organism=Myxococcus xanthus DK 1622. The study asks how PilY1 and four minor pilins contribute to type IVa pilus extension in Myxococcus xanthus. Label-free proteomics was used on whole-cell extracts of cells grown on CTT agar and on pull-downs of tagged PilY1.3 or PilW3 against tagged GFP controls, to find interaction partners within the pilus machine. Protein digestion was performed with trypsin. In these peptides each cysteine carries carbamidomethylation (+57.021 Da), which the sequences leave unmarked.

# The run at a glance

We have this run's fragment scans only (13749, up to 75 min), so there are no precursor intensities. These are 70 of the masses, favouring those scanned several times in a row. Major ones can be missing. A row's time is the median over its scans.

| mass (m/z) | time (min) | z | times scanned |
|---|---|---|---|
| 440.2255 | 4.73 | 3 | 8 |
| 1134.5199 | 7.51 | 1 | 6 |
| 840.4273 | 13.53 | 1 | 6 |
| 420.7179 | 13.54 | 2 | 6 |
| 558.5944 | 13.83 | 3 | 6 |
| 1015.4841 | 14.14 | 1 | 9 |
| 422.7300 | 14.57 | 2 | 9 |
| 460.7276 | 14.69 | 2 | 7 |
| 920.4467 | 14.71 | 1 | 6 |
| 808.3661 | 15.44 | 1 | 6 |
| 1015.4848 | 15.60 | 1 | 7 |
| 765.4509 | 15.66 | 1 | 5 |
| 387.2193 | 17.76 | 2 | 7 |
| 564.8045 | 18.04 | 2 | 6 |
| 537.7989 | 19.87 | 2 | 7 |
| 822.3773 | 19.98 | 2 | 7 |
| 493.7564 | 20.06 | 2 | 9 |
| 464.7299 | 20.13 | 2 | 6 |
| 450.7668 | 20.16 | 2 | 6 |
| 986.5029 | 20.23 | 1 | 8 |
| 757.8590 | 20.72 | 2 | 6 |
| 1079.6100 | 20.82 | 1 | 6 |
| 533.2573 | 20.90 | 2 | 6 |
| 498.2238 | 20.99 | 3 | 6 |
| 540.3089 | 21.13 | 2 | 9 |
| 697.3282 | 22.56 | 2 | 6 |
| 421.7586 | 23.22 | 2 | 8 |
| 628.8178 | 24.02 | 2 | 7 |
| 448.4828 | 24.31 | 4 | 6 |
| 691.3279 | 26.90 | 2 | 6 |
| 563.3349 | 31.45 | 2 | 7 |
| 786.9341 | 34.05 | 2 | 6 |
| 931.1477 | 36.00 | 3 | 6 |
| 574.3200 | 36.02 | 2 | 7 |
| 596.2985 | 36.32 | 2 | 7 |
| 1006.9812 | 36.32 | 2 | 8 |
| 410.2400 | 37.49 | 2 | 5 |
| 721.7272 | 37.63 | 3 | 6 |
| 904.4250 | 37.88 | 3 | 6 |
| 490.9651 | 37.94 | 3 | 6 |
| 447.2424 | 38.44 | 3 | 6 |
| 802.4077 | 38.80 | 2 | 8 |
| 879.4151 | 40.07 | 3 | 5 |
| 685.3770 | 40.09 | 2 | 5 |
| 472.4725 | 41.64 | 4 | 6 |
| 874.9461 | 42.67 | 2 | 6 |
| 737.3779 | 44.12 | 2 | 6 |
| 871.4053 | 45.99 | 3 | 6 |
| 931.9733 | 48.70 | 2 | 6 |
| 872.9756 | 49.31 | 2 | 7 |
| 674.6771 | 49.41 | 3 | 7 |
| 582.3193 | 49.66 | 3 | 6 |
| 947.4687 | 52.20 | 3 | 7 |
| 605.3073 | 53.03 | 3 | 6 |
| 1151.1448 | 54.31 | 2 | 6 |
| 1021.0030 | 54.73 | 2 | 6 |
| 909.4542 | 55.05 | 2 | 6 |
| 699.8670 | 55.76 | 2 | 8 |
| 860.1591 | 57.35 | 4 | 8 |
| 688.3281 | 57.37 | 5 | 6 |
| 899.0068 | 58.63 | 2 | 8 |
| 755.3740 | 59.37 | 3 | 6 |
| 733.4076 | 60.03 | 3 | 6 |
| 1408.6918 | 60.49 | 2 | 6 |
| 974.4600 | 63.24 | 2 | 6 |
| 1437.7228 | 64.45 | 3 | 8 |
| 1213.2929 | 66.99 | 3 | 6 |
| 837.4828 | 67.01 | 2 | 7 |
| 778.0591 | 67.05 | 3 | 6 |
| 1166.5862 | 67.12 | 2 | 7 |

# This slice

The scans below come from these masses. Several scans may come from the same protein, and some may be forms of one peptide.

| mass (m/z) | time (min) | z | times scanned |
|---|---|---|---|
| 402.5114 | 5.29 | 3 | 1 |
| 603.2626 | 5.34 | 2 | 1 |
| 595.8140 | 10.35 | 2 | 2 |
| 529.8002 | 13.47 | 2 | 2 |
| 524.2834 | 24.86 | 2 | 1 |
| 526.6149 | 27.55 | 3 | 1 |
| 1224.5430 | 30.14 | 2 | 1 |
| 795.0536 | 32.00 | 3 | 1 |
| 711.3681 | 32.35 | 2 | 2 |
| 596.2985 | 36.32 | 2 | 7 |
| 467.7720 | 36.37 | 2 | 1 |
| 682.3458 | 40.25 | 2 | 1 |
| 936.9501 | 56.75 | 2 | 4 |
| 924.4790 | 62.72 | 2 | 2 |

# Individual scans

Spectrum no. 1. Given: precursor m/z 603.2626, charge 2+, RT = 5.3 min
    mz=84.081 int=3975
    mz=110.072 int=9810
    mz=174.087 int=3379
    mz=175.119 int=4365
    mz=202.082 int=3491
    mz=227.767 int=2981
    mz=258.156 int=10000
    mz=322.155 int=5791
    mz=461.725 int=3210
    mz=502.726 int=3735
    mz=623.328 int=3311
Hits:
- NSTSEHIDM[+15.9949]R (0.90)
Protein: Penicillin-binding protein activator LpoB (MXAN_5684, Q1D0K1)
What each peak is:
mz,ion
175.119,y1+
322.155,y2+
502.726,y8++
202.082,b2+
258.156,y2-CH4SO+
623.328,y5-CH4SO+
174.087,a2+
110.072,immonium H

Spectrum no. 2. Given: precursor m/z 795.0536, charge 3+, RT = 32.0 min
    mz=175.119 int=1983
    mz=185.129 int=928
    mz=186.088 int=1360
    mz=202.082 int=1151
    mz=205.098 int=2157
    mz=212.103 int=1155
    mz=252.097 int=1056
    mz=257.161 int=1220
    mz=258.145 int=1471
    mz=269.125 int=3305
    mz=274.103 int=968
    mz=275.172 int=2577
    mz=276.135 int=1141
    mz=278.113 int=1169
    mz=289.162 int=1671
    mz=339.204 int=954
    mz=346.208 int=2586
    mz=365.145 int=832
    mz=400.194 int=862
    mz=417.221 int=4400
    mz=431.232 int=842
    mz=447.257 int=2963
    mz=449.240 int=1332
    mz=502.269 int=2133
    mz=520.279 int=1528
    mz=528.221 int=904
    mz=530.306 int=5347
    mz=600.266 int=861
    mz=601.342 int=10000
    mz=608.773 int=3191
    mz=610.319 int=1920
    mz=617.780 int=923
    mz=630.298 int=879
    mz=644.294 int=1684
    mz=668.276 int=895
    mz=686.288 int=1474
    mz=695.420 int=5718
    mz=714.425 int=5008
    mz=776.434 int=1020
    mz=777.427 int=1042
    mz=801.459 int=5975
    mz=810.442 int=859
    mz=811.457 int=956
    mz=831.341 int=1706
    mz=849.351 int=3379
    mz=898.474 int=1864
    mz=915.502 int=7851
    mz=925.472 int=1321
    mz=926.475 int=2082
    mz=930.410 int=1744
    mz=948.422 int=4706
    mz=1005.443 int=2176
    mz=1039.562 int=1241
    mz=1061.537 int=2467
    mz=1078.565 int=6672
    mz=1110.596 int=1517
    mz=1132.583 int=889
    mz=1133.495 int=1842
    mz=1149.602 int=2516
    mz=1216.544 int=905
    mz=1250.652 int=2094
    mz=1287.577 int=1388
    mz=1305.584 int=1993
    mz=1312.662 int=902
Hits:
- EFNHGTYVGQTAYNSLAIQNR (0.99)
Protein: Lipoprotein (MXAN_1338, Q1DCM8)
What each peak is:
mz,ion
175.119,y1+
289.162,y2+
417.221,y3+
530.306,y4+
601.342,y5+
714.425,y6+
801.459,y7+
915.502,y8+
1078.565,y9+
1149.602,y10+
1250.652,y11+
528.221,b4+
686.288,b6+
849.351,b7+
948.422,b8+
1005.443,b9+
1133.495,b10+
617.780,b11++
1305.584,b12+
400.194,y3-NH3+
898.474,y8-NH3+
1061.537,y9-NH3+
1132.583,y10-NH3+
668.276,b6-H2O+
831.341,b7-H2O+
930.410,b8-H2O+
1216.544,b11-H2O+
608.773,b11-H2O++
1287.577,b12-H2O+
644.294,b12-H2O++
185.129,LA internal
186.088,GQ internal
202.082,NS internal
278.113,YN internal
365.145,YNS internal

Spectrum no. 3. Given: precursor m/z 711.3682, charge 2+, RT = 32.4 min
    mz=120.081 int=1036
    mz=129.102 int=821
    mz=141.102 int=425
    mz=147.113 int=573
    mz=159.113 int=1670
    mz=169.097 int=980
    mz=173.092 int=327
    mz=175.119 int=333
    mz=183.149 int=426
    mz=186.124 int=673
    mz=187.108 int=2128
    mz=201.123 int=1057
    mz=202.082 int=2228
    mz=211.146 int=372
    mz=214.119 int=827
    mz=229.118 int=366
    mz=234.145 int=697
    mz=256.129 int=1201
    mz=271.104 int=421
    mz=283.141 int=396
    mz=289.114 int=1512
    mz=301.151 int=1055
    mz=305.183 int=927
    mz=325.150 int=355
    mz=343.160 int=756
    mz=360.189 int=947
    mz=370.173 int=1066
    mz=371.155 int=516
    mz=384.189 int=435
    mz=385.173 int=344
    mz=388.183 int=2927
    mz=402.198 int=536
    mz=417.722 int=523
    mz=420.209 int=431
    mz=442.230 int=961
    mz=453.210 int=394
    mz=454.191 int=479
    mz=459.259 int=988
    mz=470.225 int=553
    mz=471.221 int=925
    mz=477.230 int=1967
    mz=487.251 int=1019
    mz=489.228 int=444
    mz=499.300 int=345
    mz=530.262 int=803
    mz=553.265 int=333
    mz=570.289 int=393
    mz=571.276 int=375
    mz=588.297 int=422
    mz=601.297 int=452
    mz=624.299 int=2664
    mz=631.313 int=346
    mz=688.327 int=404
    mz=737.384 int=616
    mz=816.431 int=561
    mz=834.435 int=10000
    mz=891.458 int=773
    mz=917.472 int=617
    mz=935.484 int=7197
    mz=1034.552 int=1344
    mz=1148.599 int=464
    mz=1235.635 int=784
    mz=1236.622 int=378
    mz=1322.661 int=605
Hits:
- VSSNVTPLFGDASK (0.99)
Protein: Lipoprotein (MXAN_3698, Q1D638)
What each peak is:
mz,ion
147.113,y1+
234.145,y2+
305.183,y3+
420.209,y4+
477.230,y5+
624.299,y6+
737.384,y7+
834.435,y8+
417.722,y8++
935.484,y9+
1034.552,y10+
1148.599,y11+
1235.635,y12+
1322.661,y13+
187.108,b2+
388.183,b4+
487.251,b5+
588.297,b6+
129.102,y1-H2O+
402.198,y4-H2O+
360.189,y7-H2O++
816.431,y8-H2O+
917.472,y9-H2O+
169.097,b2-H2O+
256.129,b3-H2O+
370.173,b4-H2O+
371.155,b4-NH3+
470.225,b5-NH3+
570.289,b6-H2O+
571.276,b6-NH3+
159.113,a2+
459.259,a5+
183.149,PL-CO internal
186.124,NV-CO internal
201.123,VT internal
202.082,SN internal
211.146,PL internal
214.119,NV internal
271.104,SSN-H2O internal
283.141,SNV-H2O internal
289.114,SSN internal
301.151,SNV internal
530.262,PLFGD internal
601.297,PLFGDA internal
120.081,immonium F

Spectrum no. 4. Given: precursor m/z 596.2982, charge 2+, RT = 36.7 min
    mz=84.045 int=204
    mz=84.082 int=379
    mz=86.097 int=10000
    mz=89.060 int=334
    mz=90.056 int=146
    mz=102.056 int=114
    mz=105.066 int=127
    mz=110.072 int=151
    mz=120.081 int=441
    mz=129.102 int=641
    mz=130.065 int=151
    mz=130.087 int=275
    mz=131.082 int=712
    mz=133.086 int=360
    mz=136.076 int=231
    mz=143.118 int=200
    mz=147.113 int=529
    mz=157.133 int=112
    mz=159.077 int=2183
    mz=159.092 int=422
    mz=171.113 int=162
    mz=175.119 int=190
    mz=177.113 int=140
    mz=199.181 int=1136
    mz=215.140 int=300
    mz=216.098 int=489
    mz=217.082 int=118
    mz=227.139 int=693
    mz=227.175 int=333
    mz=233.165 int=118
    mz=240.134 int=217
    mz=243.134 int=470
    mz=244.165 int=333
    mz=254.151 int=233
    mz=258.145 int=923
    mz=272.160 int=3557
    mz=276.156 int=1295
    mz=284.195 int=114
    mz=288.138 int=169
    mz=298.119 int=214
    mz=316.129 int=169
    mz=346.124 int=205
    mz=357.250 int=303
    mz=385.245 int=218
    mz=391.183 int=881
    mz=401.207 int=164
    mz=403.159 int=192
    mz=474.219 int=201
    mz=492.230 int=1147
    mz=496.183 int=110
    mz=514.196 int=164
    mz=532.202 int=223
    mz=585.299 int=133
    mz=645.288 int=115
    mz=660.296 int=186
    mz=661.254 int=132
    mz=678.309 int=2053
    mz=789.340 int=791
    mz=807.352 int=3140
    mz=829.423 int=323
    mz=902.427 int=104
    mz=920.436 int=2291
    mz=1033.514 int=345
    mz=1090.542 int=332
Hits:
- TGLIEWTDEK (0.99)
Protein: Penicillin-binding protein activator LpoB (MXAN_5684, Q1D0K1)
What each peak is:
mz,ion
147.113,y1+
276.156,y2+
391.183,y3+
492.230,y4+
678.309,y5+
807.352,y6+
920.436,y7+
1033.514,y8+
1090.542,y9+
159.077,b2+
272.160,b3+
385.245,b4+
129.102,y1-H2O+
130.087,y1-NH3+
258.145,y2-H2O+
474.219,y4-H2O+
660.296,y5-H2O+
789.340,y6-H2O+
902.427,y7-H2O+
254.151,b3-H2O+
131.082,a2+
244.165,a3+
357.250,a4+
143.118,GL-CO internal
171.113,GL internal
199.181,LI-CO internal
215.140,IE-CO internal
217.082,TD internal
227.175,LI internal
243.134,IE internal
284.195,GLI internal
298.119,EW-H2O internal
316.129,EW internal
346.124,TDE internal
403.159,WTD internal
532.202,EWTD internal
84.045,immonium E-H2O
84.082,immonium K-NH3
86.097,immonium L/I
102.056,immonium E
159.092,immonium W

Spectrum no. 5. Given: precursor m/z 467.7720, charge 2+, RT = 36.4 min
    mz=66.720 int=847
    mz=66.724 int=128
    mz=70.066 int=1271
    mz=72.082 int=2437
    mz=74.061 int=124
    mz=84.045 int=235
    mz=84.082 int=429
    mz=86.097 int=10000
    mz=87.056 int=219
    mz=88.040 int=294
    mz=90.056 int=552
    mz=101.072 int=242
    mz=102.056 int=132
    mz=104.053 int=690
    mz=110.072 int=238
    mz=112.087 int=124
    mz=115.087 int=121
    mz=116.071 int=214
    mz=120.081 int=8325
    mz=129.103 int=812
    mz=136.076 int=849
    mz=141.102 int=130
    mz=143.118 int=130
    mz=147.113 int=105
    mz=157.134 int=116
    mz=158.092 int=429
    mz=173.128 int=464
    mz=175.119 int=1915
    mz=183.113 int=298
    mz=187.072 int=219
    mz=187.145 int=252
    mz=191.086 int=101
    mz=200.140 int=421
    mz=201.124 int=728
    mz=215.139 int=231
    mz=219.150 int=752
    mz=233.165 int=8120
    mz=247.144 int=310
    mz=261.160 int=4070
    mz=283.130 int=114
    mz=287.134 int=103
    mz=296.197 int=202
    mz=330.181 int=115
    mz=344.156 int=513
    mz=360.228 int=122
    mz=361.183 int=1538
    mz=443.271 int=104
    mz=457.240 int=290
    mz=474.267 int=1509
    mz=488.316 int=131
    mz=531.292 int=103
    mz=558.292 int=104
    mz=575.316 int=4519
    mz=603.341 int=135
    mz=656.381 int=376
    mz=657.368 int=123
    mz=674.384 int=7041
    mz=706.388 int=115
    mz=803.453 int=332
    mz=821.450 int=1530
Hits:
- LFVTLGER (0.99)
Protein: Lipoprotein (MXAN_2188, Q1DAB2)
What each peak is:
mz,ion
175.119,y1+
361.183,y3+
474.267,y4+
575.316,y5+
674.384,y6+
821.450,y7+
261.160,b2+
360.228,b3+
158.092,y1-NH3+
287.134,y2-NH3+
344.156,y3-NH3+
457.240,y4-NH3+
558.292,y5-NH3+
443.271,b4-H2O+
233.165,a2+
173.128,VT-CO internal
183.113,VT-H2O internal
187.072,GE internal
187.145,TL-CO internal
201.124,VT internal
215.139,TL internal
219.150,FV-CO internal
247.144,FV internal
72.082,immonium V
74.061,immonium T
84.045,immonium E-H2O
86.097,immonium L/I
102.056,immonium E
112.087,immonium R-NH3
120.081,immonium F

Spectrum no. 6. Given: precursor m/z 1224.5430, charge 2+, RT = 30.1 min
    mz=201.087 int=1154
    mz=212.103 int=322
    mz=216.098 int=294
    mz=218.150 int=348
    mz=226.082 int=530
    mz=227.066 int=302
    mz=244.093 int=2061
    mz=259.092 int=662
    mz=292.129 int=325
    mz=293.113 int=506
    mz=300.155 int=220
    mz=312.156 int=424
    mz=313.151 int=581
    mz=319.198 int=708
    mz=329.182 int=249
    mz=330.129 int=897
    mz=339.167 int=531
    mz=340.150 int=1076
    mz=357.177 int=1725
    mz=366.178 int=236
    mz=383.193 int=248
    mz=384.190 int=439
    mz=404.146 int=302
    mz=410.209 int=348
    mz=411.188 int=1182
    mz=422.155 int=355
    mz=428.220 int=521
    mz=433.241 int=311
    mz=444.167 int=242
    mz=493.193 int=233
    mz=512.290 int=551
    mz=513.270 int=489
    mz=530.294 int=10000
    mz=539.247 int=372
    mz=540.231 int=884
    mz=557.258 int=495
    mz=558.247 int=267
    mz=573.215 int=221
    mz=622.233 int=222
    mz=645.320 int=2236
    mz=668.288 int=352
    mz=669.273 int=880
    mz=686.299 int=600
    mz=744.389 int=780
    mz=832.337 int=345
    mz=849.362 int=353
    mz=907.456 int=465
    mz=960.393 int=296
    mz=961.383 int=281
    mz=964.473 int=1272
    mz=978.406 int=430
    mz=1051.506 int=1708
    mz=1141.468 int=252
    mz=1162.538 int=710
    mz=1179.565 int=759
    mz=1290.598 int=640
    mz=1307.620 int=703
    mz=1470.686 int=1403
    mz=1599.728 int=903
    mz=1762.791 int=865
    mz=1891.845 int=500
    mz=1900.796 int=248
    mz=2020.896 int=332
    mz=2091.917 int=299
Hits:
- QDIAEEYEYQQSGYVDPNTAK (0.99)
Protein: Penicillin-binding protein activator LpoB (MXAN_5684, Q1D0K1)
What each peak is:
mz,ion
218.150,y2+
319.198,y3+
433.241,y4+
530.294,y5+
645.320,y6+
744.389,y7+
907.456,y8+
964.473,y9+
1051.506,y10+
1179.565,y11+
1307.620,y12+
1470.686,y13+
1599.728,y14+
1762.791,y15+
1891.845,y16+
2020.896,y17+
2091.917,y18+
244.093,b2+
357.177,b3+
557.258,b5+
686.299,b6+
849.362,b7+
978.406,b8+
1141.468,b9+
513.270,y5-NH3+
1162.538,y11-NH3+
1290.598,y12-NH3+
226.082,b2-H2O+
227.066,b2-NH3+
339.167,b3-H2O+
340.150,b3-NH3+
411.188,b4-NH3+
539.247,b5-H2O+
540.231,b5-NH3+
668.288,b6-H2O+
669.273,b6-NH3+
832.337,b7-NH3+
960.393,b8-H2O+
961.383,b8-NH3+
1900.796,b16-H2O+
216.098,a2+
329.182,a3+
201.087,AE internal
212.103,PN internal
259.092,EE internal
292.129,YQ internal
293.113,EY internal
300.155,DIA internal
312.156,VDP internal
313.151,PNT internal
330.129,AEE internal
384.190,PNTA internal
404.146,EEY-H2O internal
422.155,EEY internal
493.193,AEEY internal

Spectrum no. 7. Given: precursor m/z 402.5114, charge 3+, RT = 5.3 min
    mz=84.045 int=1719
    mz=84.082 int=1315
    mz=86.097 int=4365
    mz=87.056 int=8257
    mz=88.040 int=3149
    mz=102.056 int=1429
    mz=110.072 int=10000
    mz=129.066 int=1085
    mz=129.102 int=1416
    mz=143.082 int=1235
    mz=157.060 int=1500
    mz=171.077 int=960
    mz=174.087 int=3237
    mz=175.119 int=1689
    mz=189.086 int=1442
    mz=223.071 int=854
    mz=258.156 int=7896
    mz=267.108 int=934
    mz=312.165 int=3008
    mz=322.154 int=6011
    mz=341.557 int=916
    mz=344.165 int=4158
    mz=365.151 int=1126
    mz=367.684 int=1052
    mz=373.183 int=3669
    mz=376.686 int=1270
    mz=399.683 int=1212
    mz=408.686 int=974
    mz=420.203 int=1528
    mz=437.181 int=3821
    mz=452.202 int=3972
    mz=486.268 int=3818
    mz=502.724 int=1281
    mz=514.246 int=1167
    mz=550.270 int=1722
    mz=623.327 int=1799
Same neutral mass as scan 1, in a different charge state and at about the same time. Shared peaks include that scan's y1+, y2+ and y8++.
Hits:
- NSTSEHIDM[+15.9949]R (0.99)
Protein: Penicillin-binding protein activator LpoB (MXAN_5684, Q1D0K1)
What each peak is:
mz,ion
175.119,y1+
322.154,y2+
437.181,y3+
550.270,y4+
344.165,y5++
408.686,y6++
452.202,y7++
502.724,y8++
258.156,y2-CH4SO+
373.183,y3-CH4SO+
486.268,y4-CH4SO+
623.327,y5-CH4SO+
312.165,y5-CH4SO++
376.686,y6-CH4SO++
399.683,y6-H2O++
420.203,y7-CH4SO++
87.056,a1+
174.087,a2+
171.077,ST-H2O internal
189.086,ST internal
267.108,EH internal
84.045,immonium E-H2O
86.097,immonium L/I
88.040,immonium D
102.056,immonium E
110.072,immonium H

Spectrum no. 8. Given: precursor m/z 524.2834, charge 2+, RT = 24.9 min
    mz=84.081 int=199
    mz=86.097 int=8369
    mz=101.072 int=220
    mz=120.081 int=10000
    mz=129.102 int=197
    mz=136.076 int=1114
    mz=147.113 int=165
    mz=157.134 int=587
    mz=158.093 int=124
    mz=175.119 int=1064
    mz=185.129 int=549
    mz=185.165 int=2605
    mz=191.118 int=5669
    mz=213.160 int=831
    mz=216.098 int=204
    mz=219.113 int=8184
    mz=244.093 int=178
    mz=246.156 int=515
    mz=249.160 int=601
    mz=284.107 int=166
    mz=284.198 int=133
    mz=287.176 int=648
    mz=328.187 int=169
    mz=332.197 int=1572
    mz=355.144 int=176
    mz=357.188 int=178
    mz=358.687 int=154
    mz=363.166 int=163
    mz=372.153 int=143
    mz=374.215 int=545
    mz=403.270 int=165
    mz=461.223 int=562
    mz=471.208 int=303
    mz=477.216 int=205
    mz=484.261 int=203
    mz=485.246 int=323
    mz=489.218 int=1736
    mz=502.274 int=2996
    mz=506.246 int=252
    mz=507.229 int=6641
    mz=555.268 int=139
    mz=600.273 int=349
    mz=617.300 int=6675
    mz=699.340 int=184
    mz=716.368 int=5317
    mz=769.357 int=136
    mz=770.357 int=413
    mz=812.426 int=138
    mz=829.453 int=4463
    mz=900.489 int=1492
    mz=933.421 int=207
Hits:
- FALVDQQAR (0.99)
Protein: Penicillin-binding protein activator LpoB (MXAN_5684, Q1D0K1)
What each peak is:
mz,ion
175.119,y1+
246.156,y2+
374.215,y3+
502.274,y4+
617.300,y5+
716.368,y6+
358.687,y6++
829.453,y7+
900.489,y8+
219.113,b2+
332.197,b3+
158.093,y1-NH3+
357.188,y3-NH3+
484.261,y4-H2O+
485.246,y4-NH3+
600.273,y5-NH3+
699.340,y6-NH3+
812.426,y7-NH3+
191.118,a2+
157.134,AL-CO internal
185.129,AL internal
185.165,LV-CO internal
213.160,LV internal
216.098,DQ-CO internal
244.093,DQ internal
284.198,ALV internal
328.187,LVD internal
372.153,DQQ internal
86.097,immonium L/I
101.072,immonium Q
120.081,immonium F

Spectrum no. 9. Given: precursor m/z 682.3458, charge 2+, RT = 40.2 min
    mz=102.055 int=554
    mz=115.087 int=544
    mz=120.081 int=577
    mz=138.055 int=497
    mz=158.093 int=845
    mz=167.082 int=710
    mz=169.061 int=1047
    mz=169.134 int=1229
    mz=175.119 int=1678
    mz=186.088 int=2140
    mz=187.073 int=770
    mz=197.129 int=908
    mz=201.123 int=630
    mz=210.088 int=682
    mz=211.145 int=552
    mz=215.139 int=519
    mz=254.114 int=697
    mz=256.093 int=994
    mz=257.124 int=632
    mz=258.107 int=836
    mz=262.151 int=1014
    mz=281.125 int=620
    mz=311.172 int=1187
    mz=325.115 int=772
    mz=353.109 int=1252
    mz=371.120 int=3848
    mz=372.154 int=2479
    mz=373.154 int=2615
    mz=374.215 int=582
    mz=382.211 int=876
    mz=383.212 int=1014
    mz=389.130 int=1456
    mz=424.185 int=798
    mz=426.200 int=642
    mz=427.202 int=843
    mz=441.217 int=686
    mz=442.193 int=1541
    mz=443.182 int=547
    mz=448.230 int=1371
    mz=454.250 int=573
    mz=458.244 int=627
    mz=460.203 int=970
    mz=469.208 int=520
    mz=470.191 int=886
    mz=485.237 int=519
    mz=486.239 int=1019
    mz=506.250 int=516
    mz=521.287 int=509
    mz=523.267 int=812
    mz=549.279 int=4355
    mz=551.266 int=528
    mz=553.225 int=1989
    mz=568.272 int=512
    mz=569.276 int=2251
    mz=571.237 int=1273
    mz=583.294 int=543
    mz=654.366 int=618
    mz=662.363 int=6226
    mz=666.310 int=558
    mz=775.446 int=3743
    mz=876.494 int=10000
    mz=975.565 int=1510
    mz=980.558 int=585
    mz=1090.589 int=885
Hits:
- EGSDVTIITWSR (0.99)
Protein: Pyruvate dehydrogenase complex, E1 component, pyruvate dehydrogenase, beta subunit (pdhB, Q1D8Y7)
What each peak is:
mz,ion
175.119,y1+
262.151,y2+
448.230,y3+
549.279,y4+
662.363,y5+
775.446,y6+
876.494,y7+
975.565,y8+
1090.589,y9+
187.073,b2+
389.130,b4+
158.093,y1-NH3+
169.061,b2-H2O+
256.093,b3-H2O+
371.120,b4-H2O+
470.191,b5-H2O+
571.237,b6-H2O+
102.055,a1+
197.129,TI-H2O internal
201.123,VT internal
215.139,TI internal

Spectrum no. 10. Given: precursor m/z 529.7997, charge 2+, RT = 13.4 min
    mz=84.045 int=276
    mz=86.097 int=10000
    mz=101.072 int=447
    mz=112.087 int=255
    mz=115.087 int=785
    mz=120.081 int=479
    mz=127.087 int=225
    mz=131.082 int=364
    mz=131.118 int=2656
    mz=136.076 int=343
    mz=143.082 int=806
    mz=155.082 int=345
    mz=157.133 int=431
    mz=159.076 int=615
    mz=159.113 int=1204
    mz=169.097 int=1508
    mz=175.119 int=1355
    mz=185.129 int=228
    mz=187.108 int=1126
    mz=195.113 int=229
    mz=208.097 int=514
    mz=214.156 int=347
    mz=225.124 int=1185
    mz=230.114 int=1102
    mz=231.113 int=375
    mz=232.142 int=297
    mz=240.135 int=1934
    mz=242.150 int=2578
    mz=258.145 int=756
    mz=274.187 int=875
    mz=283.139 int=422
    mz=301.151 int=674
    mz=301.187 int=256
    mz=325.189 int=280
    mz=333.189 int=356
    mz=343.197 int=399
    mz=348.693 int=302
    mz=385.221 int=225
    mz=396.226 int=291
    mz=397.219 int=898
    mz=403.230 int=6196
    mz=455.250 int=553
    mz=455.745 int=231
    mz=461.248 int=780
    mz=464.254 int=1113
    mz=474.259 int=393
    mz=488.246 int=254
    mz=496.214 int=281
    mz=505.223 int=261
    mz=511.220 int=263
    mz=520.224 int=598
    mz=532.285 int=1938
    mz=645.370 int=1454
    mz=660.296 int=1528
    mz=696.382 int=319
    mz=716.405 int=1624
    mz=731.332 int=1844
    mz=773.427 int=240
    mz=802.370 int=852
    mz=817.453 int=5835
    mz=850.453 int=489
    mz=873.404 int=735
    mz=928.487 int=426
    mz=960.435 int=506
Hits:
- IQTALAQTGR (0.99)
Protein: Penicillin-binding protein activator LpoB (MXAN_5684, Q1D0K1)
What each peak is:
mz,ion
175.119,y1+
232.142,y2+
333.189,y3+
461.248,y4+
532.285,y5+
645.370,y6+
716.405,y7+
817.453,y8+
242.150,b2+
343.197,b3+
928.487,y9-NH3+
464.254,y9-H2O++
225.124,b2-NH3+
325.189,b3-H2O+
396.226,b4-H2O+
214.156,a2+
131.082,TG-CO internal
157.133,AL-CO internal
159.076,TG internal
185.129,AL internal
230.114,QT internal
283.139,QTA-H2O internal
301.151,QTA internal
84.045,immonium Q-NH3
86.097,immonium L/I
101.072,immonium Q
112.087,immonium R-NH3

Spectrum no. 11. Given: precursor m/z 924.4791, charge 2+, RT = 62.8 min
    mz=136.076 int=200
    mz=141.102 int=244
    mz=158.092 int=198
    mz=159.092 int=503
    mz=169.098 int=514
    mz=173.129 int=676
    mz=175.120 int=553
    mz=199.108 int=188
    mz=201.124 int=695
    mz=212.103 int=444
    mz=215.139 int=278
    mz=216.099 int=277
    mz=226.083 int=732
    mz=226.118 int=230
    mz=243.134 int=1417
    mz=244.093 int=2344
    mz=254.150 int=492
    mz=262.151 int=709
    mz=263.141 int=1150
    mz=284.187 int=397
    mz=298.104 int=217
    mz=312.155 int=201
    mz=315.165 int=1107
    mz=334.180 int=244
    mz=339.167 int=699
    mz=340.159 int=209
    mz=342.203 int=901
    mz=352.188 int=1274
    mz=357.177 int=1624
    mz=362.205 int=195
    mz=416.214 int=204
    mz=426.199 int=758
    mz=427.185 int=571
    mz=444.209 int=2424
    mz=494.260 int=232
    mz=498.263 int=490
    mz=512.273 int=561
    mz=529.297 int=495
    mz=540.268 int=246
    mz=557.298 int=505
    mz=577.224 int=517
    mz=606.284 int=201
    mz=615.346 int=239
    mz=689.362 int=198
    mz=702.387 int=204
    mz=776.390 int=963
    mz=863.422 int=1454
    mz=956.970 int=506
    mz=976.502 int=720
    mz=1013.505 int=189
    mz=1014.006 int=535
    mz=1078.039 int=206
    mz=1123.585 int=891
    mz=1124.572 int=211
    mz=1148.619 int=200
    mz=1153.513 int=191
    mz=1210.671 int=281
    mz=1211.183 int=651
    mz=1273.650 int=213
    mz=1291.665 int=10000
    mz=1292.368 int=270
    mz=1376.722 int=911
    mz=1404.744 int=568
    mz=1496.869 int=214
Hits:
- SLNELPAFLSGLSGAESR (0.90)
Protein: Xaa-Pro aminopeptidase (pepP, Q1DAR8)
What each peak is:
mz,ion
175.120,y1+
262.151,y2+
606.284,y6+
776.390,y8+
863.422,y9+
976.502,y10+
1123.585,y11+
1291.665,y13+
1404.744,y14+
201.124,b2+
315.165,b3+
444.209,b4+
557.298,b5+
158.092,y1-NH3+
1273.650,y13-H2O+
426.199,b4-H2O+
427.185,b4-NH3+
540.268,b5-NH3+
173.129,a2+
416.214,a4+
529.297,a5+
141.102,PA-CO internal
169.098,PA internal
215.139,EL-CO internal
216.099,SGA internal
226.083,NE-H2O internal
243.134,EL internal
244.093,NE internal
339.167,LNE-H2O internal
357.177,LNE internal

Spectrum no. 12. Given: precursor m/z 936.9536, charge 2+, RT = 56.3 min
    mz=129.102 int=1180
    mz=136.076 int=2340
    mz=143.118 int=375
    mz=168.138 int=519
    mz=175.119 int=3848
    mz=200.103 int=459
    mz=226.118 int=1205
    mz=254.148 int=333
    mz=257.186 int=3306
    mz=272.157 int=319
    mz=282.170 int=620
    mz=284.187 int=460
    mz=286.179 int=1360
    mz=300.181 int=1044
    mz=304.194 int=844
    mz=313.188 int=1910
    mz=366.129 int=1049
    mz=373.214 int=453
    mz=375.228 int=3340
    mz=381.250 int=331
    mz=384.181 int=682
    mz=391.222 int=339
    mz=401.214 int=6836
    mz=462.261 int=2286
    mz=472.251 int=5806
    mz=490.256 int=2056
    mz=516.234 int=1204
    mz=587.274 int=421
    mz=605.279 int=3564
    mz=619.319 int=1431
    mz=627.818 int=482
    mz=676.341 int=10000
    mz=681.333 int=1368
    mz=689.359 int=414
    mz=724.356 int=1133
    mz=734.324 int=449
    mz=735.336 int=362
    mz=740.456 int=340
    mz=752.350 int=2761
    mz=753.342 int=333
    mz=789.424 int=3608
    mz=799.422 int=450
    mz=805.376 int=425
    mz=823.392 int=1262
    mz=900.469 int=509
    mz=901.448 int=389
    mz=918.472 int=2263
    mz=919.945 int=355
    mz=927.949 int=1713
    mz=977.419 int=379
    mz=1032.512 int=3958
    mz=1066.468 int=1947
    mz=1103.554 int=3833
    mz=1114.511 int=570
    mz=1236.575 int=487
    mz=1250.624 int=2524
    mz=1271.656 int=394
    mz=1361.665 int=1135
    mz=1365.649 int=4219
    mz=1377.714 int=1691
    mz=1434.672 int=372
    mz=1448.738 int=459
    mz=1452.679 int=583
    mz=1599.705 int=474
Hits: not identified

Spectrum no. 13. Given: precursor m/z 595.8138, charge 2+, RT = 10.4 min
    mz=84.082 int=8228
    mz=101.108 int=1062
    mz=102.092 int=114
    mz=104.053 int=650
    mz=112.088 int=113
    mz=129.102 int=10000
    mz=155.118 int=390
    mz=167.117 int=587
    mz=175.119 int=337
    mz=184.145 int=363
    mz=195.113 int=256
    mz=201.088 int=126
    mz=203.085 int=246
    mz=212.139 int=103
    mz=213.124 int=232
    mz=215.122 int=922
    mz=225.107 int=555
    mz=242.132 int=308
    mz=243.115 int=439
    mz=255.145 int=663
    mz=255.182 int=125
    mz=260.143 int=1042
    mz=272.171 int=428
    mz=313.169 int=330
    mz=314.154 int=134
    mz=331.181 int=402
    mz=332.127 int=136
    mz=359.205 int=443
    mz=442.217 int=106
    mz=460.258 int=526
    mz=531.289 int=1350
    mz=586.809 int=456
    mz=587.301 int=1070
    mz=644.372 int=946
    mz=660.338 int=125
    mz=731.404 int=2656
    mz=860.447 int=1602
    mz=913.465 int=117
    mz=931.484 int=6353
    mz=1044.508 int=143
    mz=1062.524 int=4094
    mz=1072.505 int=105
Hits:
- KMAESLATSPR (0.99)
Protein: Penicillin-binding protein activator LpoB (MXAN_5684, Q1D0K1)
What each peak is:
mz,ion
175.119,y1+
272.171,y2+
359.205,y3+
531.289,y5+
644.372,y6+
731.404,y7+
860.447,y8+
931.484,y9+
1062.524,y10+
260.143,b2+
331.181,b3+
660.338,b6+
255.145,y2-NH3+
913.465,y9-H2O+
1044.508,y10-H2O+
242.132,b2-H2O+
243.115,b2-NH3+
313.169,b3-H2O+
314.154,b3-NH3+
101.108,a1+
586.809,p-H2O++
587.301,p-NH3++
201.088,AE internal
203.085,MA internal
332.127,MAE internal
84.082,immonium K-NH3
104.053,immonium M
112.088,immonium R-NH3

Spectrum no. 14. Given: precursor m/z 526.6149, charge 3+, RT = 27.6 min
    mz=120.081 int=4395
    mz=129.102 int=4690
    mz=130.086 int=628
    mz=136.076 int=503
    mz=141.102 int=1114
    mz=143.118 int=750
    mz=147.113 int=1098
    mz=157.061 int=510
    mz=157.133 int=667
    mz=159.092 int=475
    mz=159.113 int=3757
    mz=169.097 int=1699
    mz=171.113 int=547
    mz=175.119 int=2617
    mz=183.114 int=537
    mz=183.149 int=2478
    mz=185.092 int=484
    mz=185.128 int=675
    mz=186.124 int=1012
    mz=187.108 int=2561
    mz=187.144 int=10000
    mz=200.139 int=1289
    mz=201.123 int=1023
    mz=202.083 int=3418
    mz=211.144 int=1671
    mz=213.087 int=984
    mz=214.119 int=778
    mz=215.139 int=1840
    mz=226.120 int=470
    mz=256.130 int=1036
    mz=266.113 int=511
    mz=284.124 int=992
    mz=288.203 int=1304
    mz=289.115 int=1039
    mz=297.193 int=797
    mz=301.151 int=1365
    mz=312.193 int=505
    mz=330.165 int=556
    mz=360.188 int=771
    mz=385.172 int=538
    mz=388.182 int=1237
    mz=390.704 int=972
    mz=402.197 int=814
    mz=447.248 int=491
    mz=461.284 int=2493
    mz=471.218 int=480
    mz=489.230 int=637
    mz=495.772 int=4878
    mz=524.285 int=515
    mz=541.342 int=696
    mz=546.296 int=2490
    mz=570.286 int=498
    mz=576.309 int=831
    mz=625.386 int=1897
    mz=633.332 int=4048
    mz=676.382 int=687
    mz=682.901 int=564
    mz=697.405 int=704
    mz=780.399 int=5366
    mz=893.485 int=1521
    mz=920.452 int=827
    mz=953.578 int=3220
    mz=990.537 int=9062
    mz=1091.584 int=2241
Compared with scan 3, the neutral mass is about 156.10 Da heavier. The peaks in common include that scan's b2+ and b4+. Shifted by that mass: scan 3's y3+ to 461.284 (y4+ here), y4+ to 576.309 (y5+ here), y5+ to 633.332 (y6+ here), y6+ to 780.399 (y7+ here), y7+ to 893.485 (y8+ here).
Hits:
- VSSNVTPLFGDASKR (0.99)
Protein: Lipoprotein (MXAN_3698, Q1D638)
What each peak is:
mz,ion
175.119,y1+
461.284,y4+
576.309,y5+
633.332,y6+
780.399,y7+
390.704,y7++
893.485,y8+
447.248,y8++
990.537,y9+
495.772,y9++
1091.584,y10+
546.296,y10++
187.108,b2+
388.182,b4+
169.097,b2-H2O+
256.130,b3-H2O+
570.286,b6-H2O+
159.113,a2+
360.188,a4+
183.114,VT-H2O internal
183.149,PL-CO internal
186.124,NV-CO internal
201.123,VT internal
202.083,SN internal
211.144,PL internal
214.119,NV internal
289.115,SSN internal
301.151,SNV internal
312.193,TPL internal
402.197,SNVT internal
120.081,immonium F

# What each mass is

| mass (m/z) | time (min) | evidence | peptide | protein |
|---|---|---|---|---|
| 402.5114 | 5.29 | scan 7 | NSTSEHIDM[+15.9949]R | Penicillin-binding protein activator LpoB (Q1D0K1) |
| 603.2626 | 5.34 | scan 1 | NSTSEHIDM[+15.9949]R | Penicillin-binding protein activator LpoB (Q1D0K1) |
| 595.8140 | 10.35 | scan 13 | KMAESLATSPR | Penicillin-binding protein activator LpoB (Q1D0K1) |
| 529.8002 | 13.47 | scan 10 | IQTALAQTGR | Penicillin-binding protein activator LpoB (Q1D0K1) |
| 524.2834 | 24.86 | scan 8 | FALVDQQAR | Penicillin-binding protein activator LpoB (Q1D0K1) |
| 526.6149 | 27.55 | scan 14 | VSSNVTPLFGDASKR | Lipoprotein (Q1D638) |
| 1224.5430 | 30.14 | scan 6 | QDIAEEYEYQQSGYVDPNTAK | Penicillin-binding protein activator LpoB (Q1D0K1) |
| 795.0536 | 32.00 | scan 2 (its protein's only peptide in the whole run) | EFNHGTYVGQTAYNSLAIQNR | Lipoprotein (Q1DCM8) (rests on one peptide) |
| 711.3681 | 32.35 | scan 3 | VSSNVTPLFGDASK | Lipoprotein (Q1D638) |
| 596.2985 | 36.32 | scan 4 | TGLIEWTDEK | Penicillin-binding protein activator LpoB (Q1D0K1) |
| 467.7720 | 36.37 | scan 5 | LFVTLGER | Lipoprotein (Q1DAB2) |
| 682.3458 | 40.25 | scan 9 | EGSDVTIITWSR | pdhB |
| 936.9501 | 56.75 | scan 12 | unknown | - |
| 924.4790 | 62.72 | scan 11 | SLNELPAFLSGLSGAESR | pepP |

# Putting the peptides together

- Scans 1, 4, 6, 7, 8, 10 and 13: 6 peptides of Penicillin-binding protein activator LpoB (MXAN_5684, Q1D0K1). These scans cover residues 54-64, 84-93, 99-138 and 180-189 of its 202 residues.
- Scans 3 and 14: 2 peptides of Lipoprotein (MXAN_3698, Q1D638). These scans cover residues 50-64 of its 248 residues.